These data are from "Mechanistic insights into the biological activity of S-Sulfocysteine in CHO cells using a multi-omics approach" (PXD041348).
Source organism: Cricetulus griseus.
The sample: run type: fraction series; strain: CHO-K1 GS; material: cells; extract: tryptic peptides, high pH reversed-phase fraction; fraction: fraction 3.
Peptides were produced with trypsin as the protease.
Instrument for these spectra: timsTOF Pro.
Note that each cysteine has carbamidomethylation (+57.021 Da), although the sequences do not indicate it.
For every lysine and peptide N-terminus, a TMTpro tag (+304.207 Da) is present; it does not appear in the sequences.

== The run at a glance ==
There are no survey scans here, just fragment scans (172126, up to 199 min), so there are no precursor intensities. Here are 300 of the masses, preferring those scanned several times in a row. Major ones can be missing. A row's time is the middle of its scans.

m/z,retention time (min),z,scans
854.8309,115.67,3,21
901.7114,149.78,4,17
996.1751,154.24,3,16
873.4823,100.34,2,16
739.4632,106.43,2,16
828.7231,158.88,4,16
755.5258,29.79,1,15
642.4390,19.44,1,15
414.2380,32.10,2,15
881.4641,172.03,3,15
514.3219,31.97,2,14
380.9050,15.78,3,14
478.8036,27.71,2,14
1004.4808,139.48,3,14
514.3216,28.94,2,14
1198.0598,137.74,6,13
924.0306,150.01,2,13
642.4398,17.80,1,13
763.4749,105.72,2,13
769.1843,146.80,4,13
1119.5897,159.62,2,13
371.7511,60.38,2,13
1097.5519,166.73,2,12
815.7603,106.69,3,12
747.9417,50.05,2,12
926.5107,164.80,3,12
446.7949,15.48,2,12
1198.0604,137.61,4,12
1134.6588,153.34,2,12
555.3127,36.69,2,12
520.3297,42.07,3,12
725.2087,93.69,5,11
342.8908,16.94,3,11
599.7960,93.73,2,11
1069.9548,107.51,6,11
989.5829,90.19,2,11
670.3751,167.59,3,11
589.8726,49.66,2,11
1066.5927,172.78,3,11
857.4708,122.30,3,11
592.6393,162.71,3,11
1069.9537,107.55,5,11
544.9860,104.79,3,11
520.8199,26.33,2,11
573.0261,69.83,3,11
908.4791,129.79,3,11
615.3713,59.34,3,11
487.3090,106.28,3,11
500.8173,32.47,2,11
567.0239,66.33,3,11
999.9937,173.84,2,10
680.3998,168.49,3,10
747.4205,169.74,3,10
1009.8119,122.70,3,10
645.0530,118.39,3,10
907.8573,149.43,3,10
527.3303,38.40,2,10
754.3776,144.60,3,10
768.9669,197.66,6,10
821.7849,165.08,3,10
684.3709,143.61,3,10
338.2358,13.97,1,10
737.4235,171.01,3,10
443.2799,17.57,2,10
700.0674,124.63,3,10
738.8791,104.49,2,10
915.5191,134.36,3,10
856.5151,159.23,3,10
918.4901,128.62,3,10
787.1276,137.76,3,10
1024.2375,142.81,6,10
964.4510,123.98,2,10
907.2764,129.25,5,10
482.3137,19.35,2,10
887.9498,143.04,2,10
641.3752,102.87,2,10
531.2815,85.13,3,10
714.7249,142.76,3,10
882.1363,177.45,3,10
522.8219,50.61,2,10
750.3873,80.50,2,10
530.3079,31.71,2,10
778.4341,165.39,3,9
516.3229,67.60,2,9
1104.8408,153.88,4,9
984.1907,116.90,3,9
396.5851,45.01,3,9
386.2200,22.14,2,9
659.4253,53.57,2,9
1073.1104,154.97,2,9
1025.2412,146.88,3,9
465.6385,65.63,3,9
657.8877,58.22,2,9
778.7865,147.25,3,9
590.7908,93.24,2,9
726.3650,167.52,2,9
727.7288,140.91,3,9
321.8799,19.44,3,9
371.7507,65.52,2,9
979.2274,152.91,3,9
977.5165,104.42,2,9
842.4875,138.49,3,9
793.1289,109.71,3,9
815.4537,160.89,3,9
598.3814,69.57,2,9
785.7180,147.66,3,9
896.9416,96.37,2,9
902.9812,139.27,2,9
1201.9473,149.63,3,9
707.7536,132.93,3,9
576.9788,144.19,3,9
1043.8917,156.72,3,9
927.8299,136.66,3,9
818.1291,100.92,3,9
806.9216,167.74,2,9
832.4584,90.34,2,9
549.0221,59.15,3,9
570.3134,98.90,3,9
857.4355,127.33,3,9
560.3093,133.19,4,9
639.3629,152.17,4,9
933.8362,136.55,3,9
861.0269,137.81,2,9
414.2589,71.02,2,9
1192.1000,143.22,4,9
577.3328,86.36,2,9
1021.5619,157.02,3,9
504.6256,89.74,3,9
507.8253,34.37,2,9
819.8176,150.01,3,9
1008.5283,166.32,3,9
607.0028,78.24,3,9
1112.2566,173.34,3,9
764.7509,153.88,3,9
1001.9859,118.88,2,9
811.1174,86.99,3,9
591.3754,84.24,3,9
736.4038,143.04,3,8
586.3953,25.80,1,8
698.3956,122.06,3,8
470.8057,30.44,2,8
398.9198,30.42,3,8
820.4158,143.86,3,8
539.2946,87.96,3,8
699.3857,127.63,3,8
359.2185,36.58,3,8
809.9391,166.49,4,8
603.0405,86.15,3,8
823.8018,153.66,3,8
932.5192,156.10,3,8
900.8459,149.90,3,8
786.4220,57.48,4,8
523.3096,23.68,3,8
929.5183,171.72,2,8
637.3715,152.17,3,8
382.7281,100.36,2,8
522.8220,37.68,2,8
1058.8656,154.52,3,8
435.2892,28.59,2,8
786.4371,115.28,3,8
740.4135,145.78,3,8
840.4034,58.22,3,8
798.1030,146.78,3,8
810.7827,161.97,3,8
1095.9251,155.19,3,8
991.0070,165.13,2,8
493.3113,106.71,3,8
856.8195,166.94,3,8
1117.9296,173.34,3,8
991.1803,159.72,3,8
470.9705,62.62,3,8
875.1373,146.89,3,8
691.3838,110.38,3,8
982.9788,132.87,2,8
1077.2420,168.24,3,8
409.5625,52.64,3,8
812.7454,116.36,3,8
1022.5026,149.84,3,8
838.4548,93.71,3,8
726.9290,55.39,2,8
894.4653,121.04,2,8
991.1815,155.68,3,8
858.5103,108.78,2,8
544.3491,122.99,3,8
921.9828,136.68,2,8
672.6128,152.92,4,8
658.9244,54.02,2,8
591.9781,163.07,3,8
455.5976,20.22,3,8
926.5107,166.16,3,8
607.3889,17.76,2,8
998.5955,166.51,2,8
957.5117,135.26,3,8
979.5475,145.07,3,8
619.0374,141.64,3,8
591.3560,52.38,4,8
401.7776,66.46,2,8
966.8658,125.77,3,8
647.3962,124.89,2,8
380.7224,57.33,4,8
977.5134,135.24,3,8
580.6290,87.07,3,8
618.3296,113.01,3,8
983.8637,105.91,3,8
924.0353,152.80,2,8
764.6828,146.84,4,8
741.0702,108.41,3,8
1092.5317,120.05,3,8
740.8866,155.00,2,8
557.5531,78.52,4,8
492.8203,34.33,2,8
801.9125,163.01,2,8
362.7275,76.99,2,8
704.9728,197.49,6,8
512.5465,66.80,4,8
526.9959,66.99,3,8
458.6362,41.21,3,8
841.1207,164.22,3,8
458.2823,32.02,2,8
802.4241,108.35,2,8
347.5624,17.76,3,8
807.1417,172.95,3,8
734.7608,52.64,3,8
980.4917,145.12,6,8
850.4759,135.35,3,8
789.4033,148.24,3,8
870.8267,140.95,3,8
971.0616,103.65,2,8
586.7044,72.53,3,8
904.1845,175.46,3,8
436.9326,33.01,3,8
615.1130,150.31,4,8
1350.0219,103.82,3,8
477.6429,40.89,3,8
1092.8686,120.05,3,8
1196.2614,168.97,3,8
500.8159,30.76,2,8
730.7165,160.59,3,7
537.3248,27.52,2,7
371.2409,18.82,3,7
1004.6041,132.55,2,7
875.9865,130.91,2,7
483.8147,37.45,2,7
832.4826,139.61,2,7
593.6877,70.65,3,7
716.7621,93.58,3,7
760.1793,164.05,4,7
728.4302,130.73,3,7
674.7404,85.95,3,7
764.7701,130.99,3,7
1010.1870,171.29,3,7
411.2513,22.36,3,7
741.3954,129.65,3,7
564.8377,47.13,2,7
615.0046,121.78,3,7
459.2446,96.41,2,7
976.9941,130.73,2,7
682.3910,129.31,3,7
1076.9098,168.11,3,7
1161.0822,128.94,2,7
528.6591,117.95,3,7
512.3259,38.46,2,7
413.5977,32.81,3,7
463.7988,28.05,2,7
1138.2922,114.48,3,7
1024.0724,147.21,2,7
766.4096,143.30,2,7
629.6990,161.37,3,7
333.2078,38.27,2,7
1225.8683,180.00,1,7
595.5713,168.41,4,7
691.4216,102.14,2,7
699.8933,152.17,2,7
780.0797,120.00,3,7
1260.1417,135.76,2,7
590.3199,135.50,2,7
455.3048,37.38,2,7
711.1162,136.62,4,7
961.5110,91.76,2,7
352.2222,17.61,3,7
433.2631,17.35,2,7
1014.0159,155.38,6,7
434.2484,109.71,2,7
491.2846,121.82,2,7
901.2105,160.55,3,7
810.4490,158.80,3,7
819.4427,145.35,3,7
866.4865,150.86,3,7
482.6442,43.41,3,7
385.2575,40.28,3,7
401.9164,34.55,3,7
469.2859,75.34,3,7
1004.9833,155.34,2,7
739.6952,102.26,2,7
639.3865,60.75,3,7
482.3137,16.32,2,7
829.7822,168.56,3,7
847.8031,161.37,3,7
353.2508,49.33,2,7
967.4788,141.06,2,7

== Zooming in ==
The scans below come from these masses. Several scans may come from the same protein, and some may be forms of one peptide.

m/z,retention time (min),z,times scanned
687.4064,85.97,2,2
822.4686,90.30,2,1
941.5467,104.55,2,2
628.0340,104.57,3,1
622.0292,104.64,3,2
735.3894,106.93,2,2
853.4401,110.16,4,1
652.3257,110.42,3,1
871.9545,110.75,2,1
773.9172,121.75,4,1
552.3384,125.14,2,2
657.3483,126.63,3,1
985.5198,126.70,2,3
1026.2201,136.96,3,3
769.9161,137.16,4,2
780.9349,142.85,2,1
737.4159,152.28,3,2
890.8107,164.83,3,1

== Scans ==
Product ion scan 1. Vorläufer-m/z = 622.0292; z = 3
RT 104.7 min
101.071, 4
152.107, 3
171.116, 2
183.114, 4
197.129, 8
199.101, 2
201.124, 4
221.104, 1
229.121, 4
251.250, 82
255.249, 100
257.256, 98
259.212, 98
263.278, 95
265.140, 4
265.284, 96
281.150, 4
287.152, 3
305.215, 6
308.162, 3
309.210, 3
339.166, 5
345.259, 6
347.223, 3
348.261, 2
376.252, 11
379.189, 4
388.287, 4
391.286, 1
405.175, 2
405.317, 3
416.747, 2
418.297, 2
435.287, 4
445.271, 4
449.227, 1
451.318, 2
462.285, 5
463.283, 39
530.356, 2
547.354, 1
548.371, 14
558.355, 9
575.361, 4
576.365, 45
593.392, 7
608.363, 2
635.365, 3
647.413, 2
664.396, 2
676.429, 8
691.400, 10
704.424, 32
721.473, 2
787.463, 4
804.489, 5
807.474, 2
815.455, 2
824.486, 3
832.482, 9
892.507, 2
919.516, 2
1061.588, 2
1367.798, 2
Peak assignments: {"y1 +K": 451.318, "y4 +GS[Dehydrated]N": 691.400, "y5 +L": 804.489, "y6 +D": 919.516, "b1 +A": 376.252, "b2 +S": 463.283, "b3 +L": 576.365, "b4 +Q": 704.424, "b5 +Q": 832.482, "y2-H2O": 547.354, "y5-NH3": 787.463, "b2-H2O": 445.271, "b3-H2O": 558.355, "b5-NH3": 815.455, "a2": 435.287, "a3": 548.371, "a4": 676.429, "imm Q": 101.071, "intact tag": 305.215}
What it could be:
* ASLQQLDLGS[Dehydrated]NK | 60%
* ASLQQLD[Dehydrated]LGSNK | 5%
Same sequence; the site is what is uncertain.

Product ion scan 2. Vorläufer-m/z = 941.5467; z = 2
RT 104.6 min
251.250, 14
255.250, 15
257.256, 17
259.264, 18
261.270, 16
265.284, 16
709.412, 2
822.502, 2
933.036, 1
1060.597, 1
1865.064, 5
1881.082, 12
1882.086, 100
Peak assignments: {"y4": 709.412, "y5 +L": 822.502, "b7": 1060.597, "prec-NH3++": 933.036, "prec": 1882.086}
What it could be:
* ASLQQLDLGSNK | 60%

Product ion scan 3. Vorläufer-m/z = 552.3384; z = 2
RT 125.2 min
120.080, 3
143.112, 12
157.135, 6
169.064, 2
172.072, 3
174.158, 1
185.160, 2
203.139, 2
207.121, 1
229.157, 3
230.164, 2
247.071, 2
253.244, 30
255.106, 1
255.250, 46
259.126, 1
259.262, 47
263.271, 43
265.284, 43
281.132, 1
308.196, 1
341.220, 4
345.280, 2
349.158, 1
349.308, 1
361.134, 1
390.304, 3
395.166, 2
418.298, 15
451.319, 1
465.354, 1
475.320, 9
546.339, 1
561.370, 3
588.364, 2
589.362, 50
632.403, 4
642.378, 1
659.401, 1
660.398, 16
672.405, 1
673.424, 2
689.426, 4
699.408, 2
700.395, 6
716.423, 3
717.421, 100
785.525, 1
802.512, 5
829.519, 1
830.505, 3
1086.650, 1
Peak assignments: {"y2 +AL": 203.139, "b1 +L": 418.298, "b2 +G": 475.320, "b3 +N": 589.362, "b4 +A": 660.398, "b5 +G": 717.421, "b6 +I": 830.505, "b5-H2O": 699.408, "b5-NH3": 700.395, "a1": 390.304, "a3": 561.370, "a4": 632.403, "a5": 689.426, "a6": 802.512, "internal GN": 172.072}
What it could be:
* LGNAGIAAL | 99%

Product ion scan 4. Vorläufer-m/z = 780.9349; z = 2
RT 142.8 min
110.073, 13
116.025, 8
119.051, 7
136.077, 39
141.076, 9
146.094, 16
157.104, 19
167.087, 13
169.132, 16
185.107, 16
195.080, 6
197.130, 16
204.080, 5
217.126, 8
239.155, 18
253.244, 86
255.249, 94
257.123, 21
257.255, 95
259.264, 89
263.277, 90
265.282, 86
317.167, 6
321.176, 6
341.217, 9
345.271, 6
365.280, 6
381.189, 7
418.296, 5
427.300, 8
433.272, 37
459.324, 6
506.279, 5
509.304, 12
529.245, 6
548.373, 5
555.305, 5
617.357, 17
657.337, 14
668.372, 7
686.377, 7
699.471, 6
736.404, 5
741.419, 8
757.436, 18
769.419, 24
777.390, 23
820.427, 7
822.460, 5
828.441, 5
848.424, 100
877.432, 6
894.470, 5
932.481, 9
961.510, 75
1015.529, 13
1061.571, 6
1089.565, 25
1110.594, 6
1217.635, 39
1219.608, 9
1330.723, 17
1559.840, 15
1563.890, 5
Peak assignments: {"b1 +Q": 433.272, "b3 +PS": 617.357, "b4 +C": 777.390, "b5 +A": 848.424, "b6 +L": 961.510, "b7 +Q": 1089.565, "b8 +Q": 1217.635, "b9 +L": 1330.723, "y10-H2O": 1110.594, "a5": 820.427, "a7": 1061.571, "internal QLV": 341.217, "internal PSCAL": 529.245}
What it could be:
* QPSCALQQLVL | 99%

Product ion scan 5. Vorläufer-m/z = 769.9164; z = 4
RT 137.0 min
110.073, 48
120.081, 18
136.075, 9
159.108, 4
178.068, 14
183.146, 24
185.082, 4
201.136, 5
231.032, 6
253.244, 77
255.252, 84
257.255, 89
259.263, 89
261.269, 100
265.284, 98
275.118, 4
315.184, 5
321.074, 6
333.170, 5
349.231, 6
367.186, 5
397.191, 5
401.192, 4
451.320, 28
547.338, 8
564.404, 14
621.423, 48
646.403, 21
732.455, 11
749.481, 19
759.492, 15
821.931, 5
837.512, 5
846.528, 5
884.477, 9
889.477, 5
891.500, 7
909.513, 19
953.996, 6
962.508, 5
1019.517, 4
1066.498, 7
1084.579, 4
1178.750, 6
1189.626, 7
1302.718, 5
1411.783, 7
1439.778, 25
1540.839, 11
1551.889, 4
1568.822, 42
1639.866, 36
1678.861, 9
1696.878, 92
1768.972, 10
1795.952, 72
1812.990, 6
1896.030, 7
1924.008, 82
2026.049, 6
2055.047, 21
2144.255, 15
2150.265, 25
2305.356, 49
Peak assignments: {"y1 +K": 451.320, "y2 +L": 564.404, "y3 +G": 621.423, "y4 +Q": 749.481, "y5 +C": 909.513, "b2 +EI": 547.338, "b3 +V": 646.403, "b4 +L": 759.492, "b5 +S": 846.528, "b8 +NND": 1189.626, "b9 +L": 1302.718, "b10 +H": 1439.778, "b11 +E": 1568.822, "b12 +A": 1639.866, "b13 +G": 1696.878, "b14 +V": 1795.952, "b15 +Q": 1924.008, "b15++": 962.508, "b16 +M": 2055.047, "b17++ +L": 1084.579, "y4-NH3": 732.455, "b13-H2O": 1678.861, "b14-H2O++": 889.477, "b15-NH3++": 953.996, "b16-NH3++": 1019.517, "a10": 1411.783, "imm H": 110.073}
What it could be:
* EIVLSNNDLHEAGVQMLCQGLK | 99%

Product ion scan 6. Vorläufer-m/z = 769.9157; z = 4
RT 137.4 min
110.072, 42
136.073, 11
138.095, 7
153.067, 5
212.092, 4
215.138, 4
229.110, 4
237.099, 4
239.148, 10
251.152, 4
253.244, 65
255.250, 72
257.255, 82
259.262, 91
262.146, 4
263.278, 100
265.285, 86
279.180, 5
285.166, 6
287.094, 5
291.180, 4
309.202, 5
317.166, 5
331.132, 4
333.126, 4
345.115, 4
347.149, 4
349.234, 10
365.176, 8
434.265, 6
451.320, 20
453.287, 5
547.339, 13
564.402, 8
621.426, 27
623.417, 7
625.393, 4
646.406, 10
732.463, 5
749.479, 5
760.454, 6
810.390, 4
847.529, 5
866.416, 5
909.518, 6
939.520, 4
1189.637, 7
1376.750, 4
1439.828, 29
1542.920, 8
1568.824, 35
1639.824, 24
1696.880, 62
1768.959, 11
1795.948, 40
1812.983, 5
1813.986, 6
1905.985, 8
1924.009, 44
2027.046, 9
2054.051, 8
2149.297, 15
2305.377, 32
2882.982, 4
The same precursor as scan 5 and at about the same time. Recurring here: that scan's b13, b14, b15, y1, y2, y3, y4 and y5.
Peak assignments: {"y1 +K": 451.320, "y2 +L": 564.402, "y3 +G": 621.426, "y4 +Q": 749.479, "y5 +C": 909.518, "b2 +EI": 547.339, "b3 +V": 646.406, "b8": 1189.637, "b11 +LHE": 1568.824, "b13 +AG": 1696.880, "b14 +V": 1795.948, "b15 +Q": 1924.009, "y4-NH3": 732.463, "b15-H2O": 1905.985, "imm H": 110.072}
What it could be:
* EIVLSNNDLHEAGVQMLCQGLK | 99%

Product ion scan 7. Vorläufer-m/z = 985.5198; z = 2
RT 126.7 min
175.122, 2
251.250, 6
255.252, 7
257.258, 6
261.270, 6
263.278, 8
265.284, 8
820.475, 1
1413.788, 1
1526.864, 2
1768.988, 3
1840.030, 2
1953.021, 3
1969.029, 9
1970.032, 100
Peak assignments: {"y1 +R": 175.122, "prec": 1970.032}
What it could be:
* NLTATSCEPLASVFR | 60%

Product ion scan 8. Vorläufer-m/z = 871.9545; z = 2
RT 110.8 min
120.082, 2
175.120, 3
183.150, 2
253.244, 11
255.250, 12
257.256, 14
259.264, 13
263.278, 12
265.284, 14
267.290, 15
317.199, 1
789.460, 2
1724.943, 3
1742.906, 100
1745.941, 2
Peak assignments: {"y1 +R": 175.120, "y7": 789.460, "prec": 1742.906, "imm F": 120.082}
What it could be:
* TATSCEPLASVFR | 60%

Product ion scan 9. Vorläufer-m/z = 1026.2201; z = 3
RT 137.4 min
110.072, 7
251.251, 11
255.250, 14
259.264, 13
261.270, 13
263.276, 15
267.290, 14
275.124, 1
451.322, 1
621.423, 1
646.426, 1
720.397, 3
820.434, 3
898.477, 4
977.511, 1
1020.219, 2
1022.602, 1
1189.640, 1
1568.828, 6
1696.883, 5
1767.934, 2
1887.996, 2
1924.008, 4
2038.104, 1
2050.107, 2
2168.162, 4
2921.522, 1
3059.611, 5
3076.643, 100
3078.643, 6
The same neutral mass as scan 5, in a different charge state and at about the same time. Shared peaks include that scan's b8, b11, b13, b15, y1 and y3.
Peak assignments: {"y1 +K": 451.322, "y3 +GL": 621.423, "y6 +LCQ": 1022.602, "y14": 1887.996, "b8": 1189.640, "b10++ +LH": 720.397, "b11 +E": 1568.828, "b12++ +A": 820.434, "b13 +G": 1696.883, "b14++ +V": 898.477, "b15 +Q": 1924.008, "b17 +ML": 2168.162, "prec-H2O+++": 1020.219, "prec": 3076.643, "imm H": 110.072}
What it could be:
* EIVLSNNDLHEAGVQMLCQGLK | 99%

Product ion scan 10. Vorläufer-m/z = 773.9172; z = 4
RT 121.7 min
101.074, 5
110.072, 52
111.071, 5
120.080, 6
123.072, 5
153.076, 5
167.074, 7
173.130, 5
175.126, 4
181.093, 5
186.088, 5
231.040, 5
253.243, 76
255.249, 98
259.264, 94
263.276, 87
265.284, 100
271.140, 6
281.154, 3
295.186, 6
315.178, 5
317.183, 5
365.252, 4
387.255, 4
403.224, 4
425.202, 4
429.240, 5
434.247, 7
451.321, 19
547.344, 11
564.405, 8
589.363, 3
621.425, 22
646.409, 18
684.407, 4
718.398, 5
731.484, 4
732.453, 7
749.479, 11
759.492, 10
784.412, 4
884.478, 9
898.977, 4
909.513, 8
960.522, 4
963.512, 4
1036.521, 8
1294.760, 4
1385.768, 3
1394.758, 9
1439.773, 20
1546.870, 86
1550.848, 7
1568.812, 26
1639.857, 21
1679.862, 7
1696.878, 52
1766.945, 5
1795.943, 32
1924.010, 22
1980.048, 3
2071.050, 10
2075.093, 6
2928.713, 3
Compared with scan 9, this peptide measures about 16.00 Da heavier. The peaks in common include scan 9's b11, b13, b15, y1 and y3.
Peak assignments: {"y1 +K": 451.321, "y2 +L": 564.405, "y3 +G": 621.425, "y4 +Q": 749.479, "y5 +C": 909.513, "b2 +EI": 547.344, "b3 +V": 646.409, "b4 +L": 759.492, "b10": 1439.773, "b11 +E": 1568.812, "b12 +A": 1639.857, "b13 +G": 1696.878, "b14 +V": 1795.943, "b15 +Q": 1924.010, "b16 +M[Oxidation]": 2071.050, "y4-NH3": 732.453, "b13-NH3": 1679.862, "imm H": 110.072}
What it could be:
* EIVLSNNDLHEAGVQM[Oxidation]LCQGLK | 99%

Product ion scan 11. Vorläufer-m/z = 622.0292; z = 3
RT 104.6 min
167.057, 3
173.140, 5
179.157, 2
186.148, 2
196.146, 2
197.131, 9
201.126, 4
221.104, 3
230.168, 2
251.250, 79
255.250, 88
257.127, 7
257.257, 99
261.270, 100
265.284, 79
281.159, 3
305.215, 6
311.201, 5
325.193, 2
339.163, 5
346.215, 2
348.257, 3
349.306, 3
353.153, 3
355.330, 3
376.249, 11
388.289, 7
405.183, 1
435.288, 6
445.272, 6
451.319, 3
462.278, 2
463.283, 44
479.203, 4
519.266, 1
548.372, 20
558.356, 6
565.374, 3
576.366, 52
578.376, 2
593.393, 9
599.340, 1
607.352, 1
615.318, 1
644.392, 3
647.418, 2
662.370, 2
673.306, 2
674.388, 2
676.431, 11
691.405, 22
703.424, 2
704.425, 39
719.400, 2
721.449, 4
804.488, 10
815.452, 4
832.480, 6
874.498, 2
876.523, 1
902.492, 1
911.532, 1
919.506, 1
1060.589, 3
Peak assignments: {"y1 +K": 451.319, "y4 +GS[Dehydrated]N": 691.405, "y5 +L": 804.488, "y6 +D": 919.506, "b1 +A": 376.249, "b2 +S": 463.283, "b3 +L": 576.366, "b4 +Q": 704.425, "b5 +Q": 832.480, "b7 +LD": 1060.589, "y6-NH3": 902.492, "b2-H2O": 445.272, "b3-H2O": 558.356, "b5-NH3": 815.452, "a1": 348.257, "a2": 435.288, "a3": 548.372, "a4": 676.431, "intact tag": 305.215}
What it could be:
* ASLQQLDLGS[Dehydrated]NK | 85%

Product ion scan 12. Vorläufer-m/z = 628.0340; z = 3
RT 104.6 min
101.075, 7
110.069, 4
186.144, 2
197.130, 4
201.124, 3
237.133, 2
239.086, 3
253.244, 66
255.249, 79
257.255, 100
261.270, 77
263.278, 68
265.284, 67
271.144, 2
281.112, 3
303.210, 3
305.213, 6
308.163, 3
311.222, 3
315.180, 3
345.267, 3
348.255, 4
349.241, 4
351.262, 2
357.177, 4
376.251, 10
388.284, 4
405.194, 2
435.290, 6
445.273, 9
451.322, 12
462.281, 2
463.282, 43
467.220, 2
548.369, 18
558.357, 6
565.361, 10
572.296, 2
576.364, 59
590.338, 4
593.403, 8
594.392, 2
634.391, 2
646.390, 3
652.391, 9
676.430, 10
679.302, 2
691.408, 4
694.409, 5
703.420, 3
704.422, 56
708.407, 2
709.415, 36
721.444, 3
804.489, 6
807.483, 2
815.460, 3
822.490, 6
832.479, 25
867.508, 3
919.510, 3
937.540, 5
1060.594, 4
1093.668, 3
Compared with scan 11, the neutral mass is about 18.01 Da heavier. Recurring here: that scan's b1, b2, b3, b4, b5, b7 and y1. Shifted by that mass: scan 11's y4 to 709.415, y5 to 822.490, y6 to 937.540.
Peak assignments: {"y1 +K": 451.322, "y2 +N": 565.361, "y3 +S": 652.391, "y4 +G": 709.415, "y5 +L": 822.490, "y6 +D": 937.540, "b1 +A": 376.251, "b2 +S": 463.282, "b3 +L": 576.364, "b4 +Q": 704.422, "b5 +Q": 832.479, "b7 +LD": 1060.594, "y3-H2O": 634.391, "y4-H2O": 691.408, "y5-H2O": 804.489, "y6-H2O": 919.510, "b2-H2O": 445.273, "b3-H2O": 558.357, "b5-NH3": 815.460, "a1": 348.255, "a2": 435.290, "a3": 548.369, "a4": 676.430, "internal QLD": 357.177, "intact tag": 305.213}
What it could be:
* ASLQQLDLGSNK | 99%

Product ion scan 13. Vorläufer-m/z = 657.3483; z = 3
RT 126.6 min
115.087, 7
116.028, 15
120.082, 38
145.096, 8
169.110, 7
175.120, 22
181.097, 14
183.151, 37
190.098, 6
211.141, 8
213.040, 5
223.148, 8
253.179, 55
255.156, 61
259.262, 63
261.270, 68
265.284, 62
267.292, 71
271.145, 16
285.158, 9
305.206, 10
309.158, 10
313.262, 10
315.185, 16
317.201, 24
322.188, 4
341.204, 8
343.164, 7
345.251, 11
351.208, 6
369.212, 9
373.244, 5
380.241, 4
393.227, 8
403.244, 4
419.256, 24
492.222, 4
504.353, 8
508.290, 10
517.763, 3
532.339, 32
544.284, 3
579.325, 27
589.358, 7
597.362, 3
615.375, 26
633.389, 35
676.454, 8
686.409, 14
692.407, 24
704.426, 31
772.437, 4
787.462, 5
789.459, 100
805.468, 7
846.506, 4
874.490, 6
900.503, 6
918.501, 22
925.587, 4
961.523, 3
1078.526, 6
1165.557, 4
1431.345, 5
Peak assignments: {"y1 +R": 175.120, "y2 +F": 322.188, "y4 +SV": 508.290, "y5 +A": 579.325, "y6 +L": 692.407, "y7 +P": 789.459, "y8 +E": 918.501, "y9 +C": 1078.526, "y10 +S": 1165.557, "b1 +N": 419.256, "b2 +L": 532.339, "b3 +T": 633.389, "b4 +A": 704.426, "b5 +T": 805.468, "y3-H2O": 403.244, "y7-NH3": 772.437, "y8-H2O": 900.503, "b3-H2O": 615.375, "b4-H2O": 686.409, "b5-H2O": 787.462, "b6-H2O": 874.490, "a2": 504.353, "internal PLAS": 369.212, "imm F": 120.082}
What it could be:
* NLTATSCEPLASVFR | 99%

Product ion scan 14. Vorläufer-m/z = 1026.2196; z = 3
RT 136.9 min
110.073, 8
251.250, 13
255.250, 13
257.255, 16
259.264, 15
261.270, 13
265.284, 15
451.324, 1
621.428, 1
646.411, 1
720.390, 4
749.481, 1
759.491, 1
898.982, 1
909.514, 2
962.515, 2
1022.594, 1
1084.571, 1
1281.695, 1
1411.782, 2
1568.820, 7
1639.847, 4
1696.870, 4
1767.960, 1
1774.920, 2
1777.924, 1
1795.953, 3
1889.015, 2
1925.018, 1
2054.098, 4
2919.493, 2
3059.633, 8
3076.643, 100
The same neutral mass as scan 5, at another charge and at about the same time. Shared peaks include that scan's b13, b14, b15++, b17++, y1, y3, y4 and y5.
Peak assignments: {"y1 +K": 451.324, "y3 +GL": 621.428, "y4 +Q": 749.481, "y5 +C": 909.514, "y6 +L": 1022.594, "y8 +QM": 1281.695, "y13": 1774.920, "b3 +EIV": 646.411, "b4 +L": 759.491, "b10++": 720.390, "b11 +E": 1568.820, "b12 +A": 1639.847, "b13 +G": 1696.870, "b14 +V": 1795.953, "b15++ +Q": 962.515, "b17++ +ML": 1084.571, "b14-H2O": 1777.924, "a14": 1767.960, "prec": 3076.643, "imm H": 110.073}
What it could be:
* EIVLSNNDLHEAGVQMLCQGLK | 99%

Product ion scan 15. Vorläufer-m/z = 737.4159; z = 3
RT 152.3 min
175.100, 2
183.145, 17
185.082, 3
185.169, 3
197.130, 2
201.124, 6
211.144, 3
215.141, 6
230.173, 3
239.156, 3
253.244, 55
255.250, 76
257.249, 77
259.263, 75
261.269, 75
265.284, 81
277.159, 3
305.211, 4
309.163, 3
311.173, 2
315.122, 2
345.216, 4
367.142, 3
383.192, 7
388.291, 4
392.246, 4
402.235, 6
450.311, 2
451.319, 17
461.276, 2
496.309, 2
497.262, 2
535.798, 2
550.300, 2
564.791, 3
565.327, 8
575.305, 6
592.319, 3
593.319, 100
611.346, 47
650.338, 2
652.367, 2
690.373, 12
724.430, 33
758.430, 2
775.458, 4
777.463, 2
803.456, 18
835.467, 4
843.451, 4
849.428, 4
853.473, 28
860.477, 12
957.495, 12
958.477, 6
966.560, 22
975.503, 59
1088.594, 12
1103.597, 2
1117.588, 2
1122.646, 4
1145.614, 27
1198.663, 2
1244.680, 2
Peak assignments: {"y1 +K": 451.319, "y2 +C": 611.346, "y3 +L": 724.430, "y4 +E": 853.473, "y5 +L": 966.560, "y7 +GV": 1122.646, "b1 +S": 392.246, "b3 +SN": 593.319, "b4 +P": 690.373, "b5 +L": 803.456, "b6 +G": 860.477, "b7 +D": 975.503, "b8 +L": 1088.594, "b9 +G": 1145.614, "b10 +V": 1244.680, "y4-H2O": 835.467, "b3-H2O": 575.305, "b6-NH3": 843.451, "b7-H2O": 957.495, "b7-NH3": 958.477, "a3": 565.327, "a5": 775.458, "internal PL": 211.144, "internal PLGD": 383.192, "intact tag": 305.211}
What it could be:
* SSNPLGDLGVLELCK | 99%

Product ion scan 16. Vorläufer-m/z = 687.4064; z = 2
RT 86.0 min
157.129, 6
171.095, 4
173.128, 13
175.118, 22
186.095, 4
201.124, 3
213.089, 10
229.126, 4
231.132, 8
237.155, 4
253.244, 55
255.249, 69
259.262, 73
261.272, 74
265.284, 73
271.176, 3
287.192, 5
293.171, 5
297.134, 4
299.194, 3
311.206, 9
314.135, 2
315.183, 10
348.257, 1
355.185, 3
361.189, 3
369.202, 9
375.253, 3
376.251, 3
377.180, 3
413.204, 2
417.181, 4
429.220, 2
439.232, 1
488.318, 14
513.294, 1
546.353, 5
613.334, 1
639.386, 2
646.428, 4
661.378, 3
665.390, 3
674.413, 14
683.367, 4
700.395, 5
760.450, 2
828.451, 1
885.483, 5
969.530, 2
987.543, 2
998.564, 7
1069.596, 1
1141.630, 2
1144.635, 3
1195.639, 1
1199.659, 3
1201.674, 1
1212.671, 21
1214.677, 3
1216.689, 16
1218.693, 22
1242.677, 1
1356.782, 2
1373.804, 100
Peak assignments: {"y1 +R": 175.118, "y4 +TVL": 488.318, "y6 +PD": 700.395, "y7 +Q": 828.451, "y8 +G": 885.483, "y9 +L": 998.564, "b1 +A": 376.251, "b3 +LG": 546.353, "b4 +Q": 674.413, "b7 +PDT": 987.543, "y2-NH3": 271.176, "y5-H2O++": 293.171, "y6-NH3": 683.367, "b7-H2O": 969.530, "b8-NH3": 1069.596, "a1": 348.257, "prec": 1373.804}
What it could be:
* ALGQPDTVLR | 90%

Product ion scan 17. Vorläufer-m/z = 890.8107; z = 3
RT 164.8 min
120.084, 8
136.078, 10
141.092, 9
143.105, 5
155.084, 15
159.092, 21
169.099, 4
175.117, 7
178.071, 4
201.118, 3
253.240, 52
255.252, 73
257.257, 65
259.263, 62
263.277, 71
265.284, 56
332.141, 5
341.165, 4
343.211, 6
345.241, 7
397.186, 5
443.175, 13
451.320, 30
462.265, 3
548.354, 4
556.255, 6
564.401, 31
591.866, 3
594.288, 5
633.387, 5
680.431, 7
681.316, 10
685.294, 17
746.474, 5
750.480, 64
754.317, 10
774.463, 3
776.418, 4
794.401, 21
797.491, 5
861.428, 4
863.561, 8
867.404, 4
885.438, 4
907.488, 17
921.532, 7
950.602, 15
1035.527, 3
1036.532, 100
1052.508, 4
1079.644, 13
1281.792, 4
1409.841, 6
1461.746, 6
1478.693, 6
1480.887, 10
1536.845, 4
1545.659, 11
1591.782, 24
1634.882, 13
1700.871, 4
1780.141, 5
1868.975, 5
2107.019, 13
Peak assignments: {"y1 +K": 451.320, "y2 +I": 564.401, "y3 +W": 750.480, "y4 +L": 863.561, "y5 +S": 950.602, "y6 +E": 1079.644, "y11": 1634.882, "b2 +CE": 594.288, "b3 +S": 681.316, "b4 +L": 794.401, "b5 +L": 907.488, "b6 +E": 1036.532, "b10": 1478.693, "b11 +L": 1591.782, "b15": 2107.019, "internal PGCQL": 556.255, "internal PGCQLE": 685.294, "imm W": 159.092}
What it could be:
* CESLLEPGCQLESLWIK | 99%

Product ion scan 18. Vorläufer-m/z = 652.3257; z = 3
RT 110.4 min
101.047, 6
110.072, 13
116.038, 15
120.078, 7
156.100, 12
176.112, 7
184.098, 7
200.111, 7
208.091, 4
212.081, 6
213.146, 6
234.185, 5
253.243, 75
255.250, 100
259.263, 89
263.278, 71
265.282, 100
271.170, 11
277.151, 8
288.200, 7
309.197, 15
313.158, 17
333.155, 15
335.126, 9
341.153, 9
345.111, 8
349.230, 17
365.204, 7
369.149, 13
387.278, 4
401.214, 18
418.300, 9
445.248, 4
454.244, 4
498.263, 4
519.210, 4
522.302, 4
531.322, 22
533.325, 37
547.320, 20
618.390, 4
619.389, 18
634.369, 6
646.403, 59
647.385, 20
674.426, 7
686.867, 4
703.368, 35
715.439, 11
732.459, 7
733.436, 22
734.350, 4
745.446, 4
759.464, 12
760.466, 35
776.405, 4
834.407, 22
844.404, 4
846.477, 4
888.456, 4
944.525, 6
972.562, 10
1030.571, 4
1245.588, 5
Peak assignments: {"y2 +LR": 288.200, "y5 +SGV": 531.322, "y7 +GD": 703.368, "y8 +M": 834.407, "b1 +L": 418.300, "b2 +D": 533.325, "b3 +L": 646.403, "b4 +S": 733.436, "y2-NH3": 271.170}
What it could be:
* LDLSNNCMGDSGVLR | 99%

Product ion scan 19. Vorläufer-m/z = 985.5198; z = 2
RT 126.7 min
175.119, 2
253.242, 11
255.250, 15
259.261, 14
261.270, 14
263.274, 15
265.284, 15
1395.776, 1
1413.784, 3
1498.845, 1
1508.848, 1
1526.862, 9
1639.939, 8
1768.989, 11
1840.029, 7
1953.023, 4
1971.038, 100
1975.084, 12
Peak assignments: {"y1 +R": 175.119}
What it could be:
* NLTATSCEPLASVFR | 60%

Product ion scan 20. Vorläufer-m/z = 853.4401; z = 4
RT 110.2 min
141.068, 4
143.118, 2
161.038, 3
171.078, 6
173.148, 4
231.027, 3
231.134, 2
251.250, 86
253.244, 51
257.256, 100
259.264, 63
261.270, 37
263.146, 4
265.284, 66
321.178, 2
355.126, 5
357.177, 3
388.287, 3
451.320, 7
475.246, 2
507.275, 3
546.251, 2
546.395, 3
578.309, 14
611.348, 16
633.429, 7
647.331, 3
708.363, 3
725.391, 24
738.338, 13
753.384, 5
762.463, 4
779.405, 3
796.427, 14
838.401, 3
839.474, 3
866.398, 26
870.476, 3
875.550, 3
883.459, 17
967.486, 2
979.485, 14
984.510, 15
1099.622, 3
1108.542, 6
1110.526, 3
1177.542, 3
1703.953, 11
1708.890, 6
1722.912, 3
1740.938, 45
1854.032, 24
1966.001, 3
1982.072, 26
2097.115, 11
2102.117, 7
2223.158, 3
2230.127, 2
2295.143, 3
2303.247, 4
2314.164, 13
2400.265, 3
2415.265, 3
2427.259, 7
Peak assignments: {"y1 +K": 451.320, "y2 +C": 611.348, "y3 +N": 725.391, "y4 +A": 796.427, "y5 +S": 883.459, "y6 +T": 984.510, "y15": 2303.247, "b2 +DS": 507.275, "b3 +A": 578.309, "b4 +C": 738.338, "b5 +Q": 866.398, "b6 +L": 979.485, "b7 +E": 1108.542, "b10 +SLK": 1740.938, "b11 +L": 1854.032, "b13 +EN": 2097.115, "b15 +CG": 2314.164, "b16 +I": 2427.259, "y3-NH3": 708.363, "y4-NH3": 779.405, "y6-NH3": 967.486, "y16-NH3": 2415.265, "b8-H2O": 1177.542, "b10-H2O": 1722.912, "a5": 838.401, "internal LEN": 357.177, "internal SLK": 633.429, "internal ESLK": 762.463}
What it could be:
* DSACQLESLKLENCGITSANCK | 99%

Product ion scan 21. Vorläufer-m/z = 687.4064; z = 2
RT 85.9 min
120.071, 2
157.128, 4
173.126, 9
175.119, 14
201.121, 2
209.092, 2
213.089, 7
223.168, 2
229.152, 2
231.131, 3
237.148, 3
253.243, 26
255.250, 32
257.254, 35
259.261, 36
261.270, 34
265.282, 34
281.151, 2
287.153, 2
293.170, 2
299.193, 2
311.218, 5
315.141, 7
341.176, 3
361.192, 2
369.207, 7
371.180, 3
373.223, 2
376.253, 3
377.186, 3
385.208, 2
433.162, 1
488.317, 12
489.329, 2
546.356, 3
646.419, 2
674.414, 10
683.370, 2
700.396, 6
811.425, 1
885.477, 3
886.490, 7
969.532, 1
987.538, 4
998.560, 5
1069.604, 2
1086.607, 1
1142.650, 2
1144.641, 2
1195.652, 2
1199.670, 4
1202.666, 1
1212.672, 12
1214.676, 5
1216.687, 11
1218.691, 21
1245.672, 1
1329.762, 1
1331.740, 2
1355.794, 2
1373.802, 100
Same precursor as scan 16 and at about the same time. Recurring here: scan 16's b3, b4, b7, y1, y4, y6, y8 and y9.
Peak assignments: {"y1 +R": 175.119, "y4 +TVL": 488.317, "y6 +PD": 700.396, "y8 +GQ": 885.477, "y9 +L": 998.560, "b1 +A": 376.253, "b2 +L": 489.329, "b3 +G": 546.356, "b4 +Q": 674.414, "b6 +PD": 886.490, "b7 +T": 987.538, "b8 +V": 1086.607, "y5-H2O++": 293.170, "y6-NH3": 683.370, "y7-NH3": 811.425, "b7-H2O": 969.532, "a4": 646.419, "prec": 1373.802}
What it could be:
* ALGQPDTVLR | 90%

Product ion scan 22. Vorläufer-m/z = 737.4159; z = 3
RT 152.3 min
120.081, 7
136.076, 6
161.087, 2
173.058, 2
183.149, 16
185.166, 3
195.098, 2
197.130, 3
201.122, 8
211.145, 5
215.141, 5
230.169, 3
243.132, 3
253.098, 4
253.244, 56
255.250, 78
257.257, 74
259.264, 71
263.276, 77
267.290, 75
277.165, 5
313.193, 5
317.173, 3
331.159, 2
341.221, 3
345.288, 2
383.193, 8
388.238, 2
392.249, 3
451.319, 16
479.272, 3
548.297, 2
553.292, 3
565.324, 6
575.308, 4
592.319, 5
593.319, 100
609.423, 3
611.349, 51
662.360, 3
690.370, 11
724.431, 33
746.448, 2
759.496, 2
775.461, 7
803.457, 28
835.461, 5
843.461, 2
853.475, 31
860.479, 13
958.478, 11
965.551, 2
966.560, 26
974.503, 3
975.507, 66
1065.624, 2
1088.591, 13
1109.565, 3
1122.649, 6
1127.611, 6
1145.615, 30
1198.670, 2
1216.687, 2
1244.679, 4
Same precursor as scan 15 and at about the same time. The peaks in common include scan 15's b9, b10, y1, y2, y3, y4, y5 and y7.
Peak assignments: {"y1 +K": 451.319, "y2 +C": 611.349, "y3 +L": 724.431, "y4 +E": 853.475, "y5 +L": 966.560, "y6 +V": 1065.624, "y7 +G": 1122.649, "b1 +S": 392.249, "b2 +S": 479.272, "b3 +N": 593.319, "b4 +P": 690.370, "b5 +L": 803.457, "b6 +G": 860.479, "b7 +D": 975.507, "b8 +L": 1088.591, "b9 +G": 1145.615, "b10 +V": 1244.679, "y4-H2O": 835.461, "b3-H2O": 575.308, "b6-NH3": 843.461, "b7-NH3": 958.478, "b9-H2O": 1127.611, "a3": 565.324, "a5": 775.461, "a10": 1216.687, "internal PL-CO": 183.149, "internal PL": 211.145, "internal LE": 243.132, "internal PLGD": 383.193}
What it could be:
* SSNPLGDLGVLELCK | 99%

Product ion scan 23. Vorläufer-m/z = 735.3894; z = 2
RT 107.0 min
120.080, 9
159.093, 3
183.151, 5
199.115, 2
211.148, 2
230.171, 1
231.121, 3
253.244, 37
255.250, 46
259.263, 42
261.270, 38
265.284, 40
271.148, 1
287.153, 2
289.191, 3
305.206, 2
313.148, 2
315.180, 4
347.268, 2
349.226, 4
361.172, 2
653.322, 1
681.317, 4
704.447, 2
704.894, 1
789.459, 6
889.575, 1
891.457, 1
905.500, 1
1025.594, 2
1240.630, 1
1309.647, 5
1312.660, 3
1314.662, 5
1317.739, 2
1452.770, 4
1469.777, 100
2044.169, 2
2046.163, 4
Peak assignments: {"y7": 789.459, "b3 +SCE": 681.317, "b5 +PL": 891.457, "a3": 653.322, "prec": 1469.777, "imm F": 120.080}
What it could be:
* SCEPLASVFR | 35%

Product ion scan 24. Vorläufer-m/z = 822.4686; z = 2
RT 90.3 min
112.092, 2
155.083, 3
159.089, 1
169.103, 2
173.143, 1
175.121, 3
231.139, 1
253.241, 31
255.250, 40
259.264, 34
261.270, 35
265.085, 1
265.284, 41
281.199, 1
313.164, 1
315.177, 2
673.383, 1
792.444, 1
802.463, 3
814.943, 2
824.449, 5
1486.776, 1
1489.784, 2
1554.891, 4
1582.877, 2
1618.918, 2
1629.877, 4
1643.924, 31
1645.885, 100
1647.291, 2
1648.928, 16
Peak assignments: {"prec": 1643.924}
What it could be:
* SACQLESLK | 60%
* ARAGYLTTPHPR | 15%
The evidence is split between these peptides.

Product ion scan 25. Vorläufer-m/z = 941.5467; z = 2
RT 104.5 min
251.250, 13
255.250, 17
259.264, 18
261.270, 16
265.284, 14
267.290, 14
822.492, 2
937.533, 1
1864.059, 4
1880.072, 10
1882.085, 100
Peak assignments: {"y5": 822.492, "y6 +D": 937.533, "prec": 1882.085}
What it could be:
* ASLQQLDLGSNK | 60%

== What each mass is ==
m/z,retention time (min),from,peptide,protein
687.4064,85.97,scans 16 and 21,ALGQPDTVLR,Rnh1
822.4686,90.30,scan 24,SACQLESLK (uncertain),"Rnh1, if the peptide is right"
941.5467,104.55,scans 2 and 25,ASLQQLDLGSNK (uncertain),"Rnh1, if the peptide is right"
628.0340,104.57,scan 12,ASLQQLDLGSNK,Rnh1
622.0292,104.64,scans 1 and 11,ASLQQLDLGS[Dehydrated]NK,Rnh1
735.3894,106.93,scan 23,SCEPLASVFR (only a guess),"Rnh1, if the peptide is right"
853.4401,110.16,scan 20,DSACQLESLKLENCGITSANCK,Rnh1
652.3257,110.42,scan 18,LDLSNNCMGDSGVLR,Rnh1
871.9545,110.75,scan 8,TATSCEPLASVFR (uncertain),"Rnh1, if the peptide is right"
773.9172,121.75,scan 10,EIVLSNNDLHEAGVQM[Oxidation]LCQGLK,Rnh1
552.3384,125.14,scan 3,LGNAGIAAL,Rnh1
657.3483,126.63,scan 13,NLTATSCEPLASVFR,Rnh1
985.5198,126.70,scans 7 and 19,NLTATSCEPLASVFR (uncertain),"Rnh1, if the peptide is right"
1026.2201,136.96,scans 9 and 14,EIVLSNNDLHEAGVQMLCQGLK,Rnh1
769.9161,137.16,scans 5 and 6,EIVLSNNDLHEAGVQMLCQGLK,Rnh1
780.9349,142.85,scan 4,QPSCALQQLVL,Rnh1
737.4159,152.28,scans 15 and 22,SSNPLGDLGVLELCK,Rnh1
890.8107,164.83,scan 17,CESLLEPGCQLESLWIK,Rnh1

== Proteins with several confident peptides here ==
- Scans 3, 4, 5, 6, 9, 10, 11, 12, 13, 14, 15, 16, 17, 18, 20, 21 and 22: 10 peptides of Ribonuclease inhibitor (Rnh1, A0A061IDQ0). These scans cover residues 186-200, 207-250, 260-280, 338-354, 382-406, 436-450 and 457-467 of its 494 residues. Scans 1, 2, 7, 8, 19, 23, 24 and 25 may belong here too.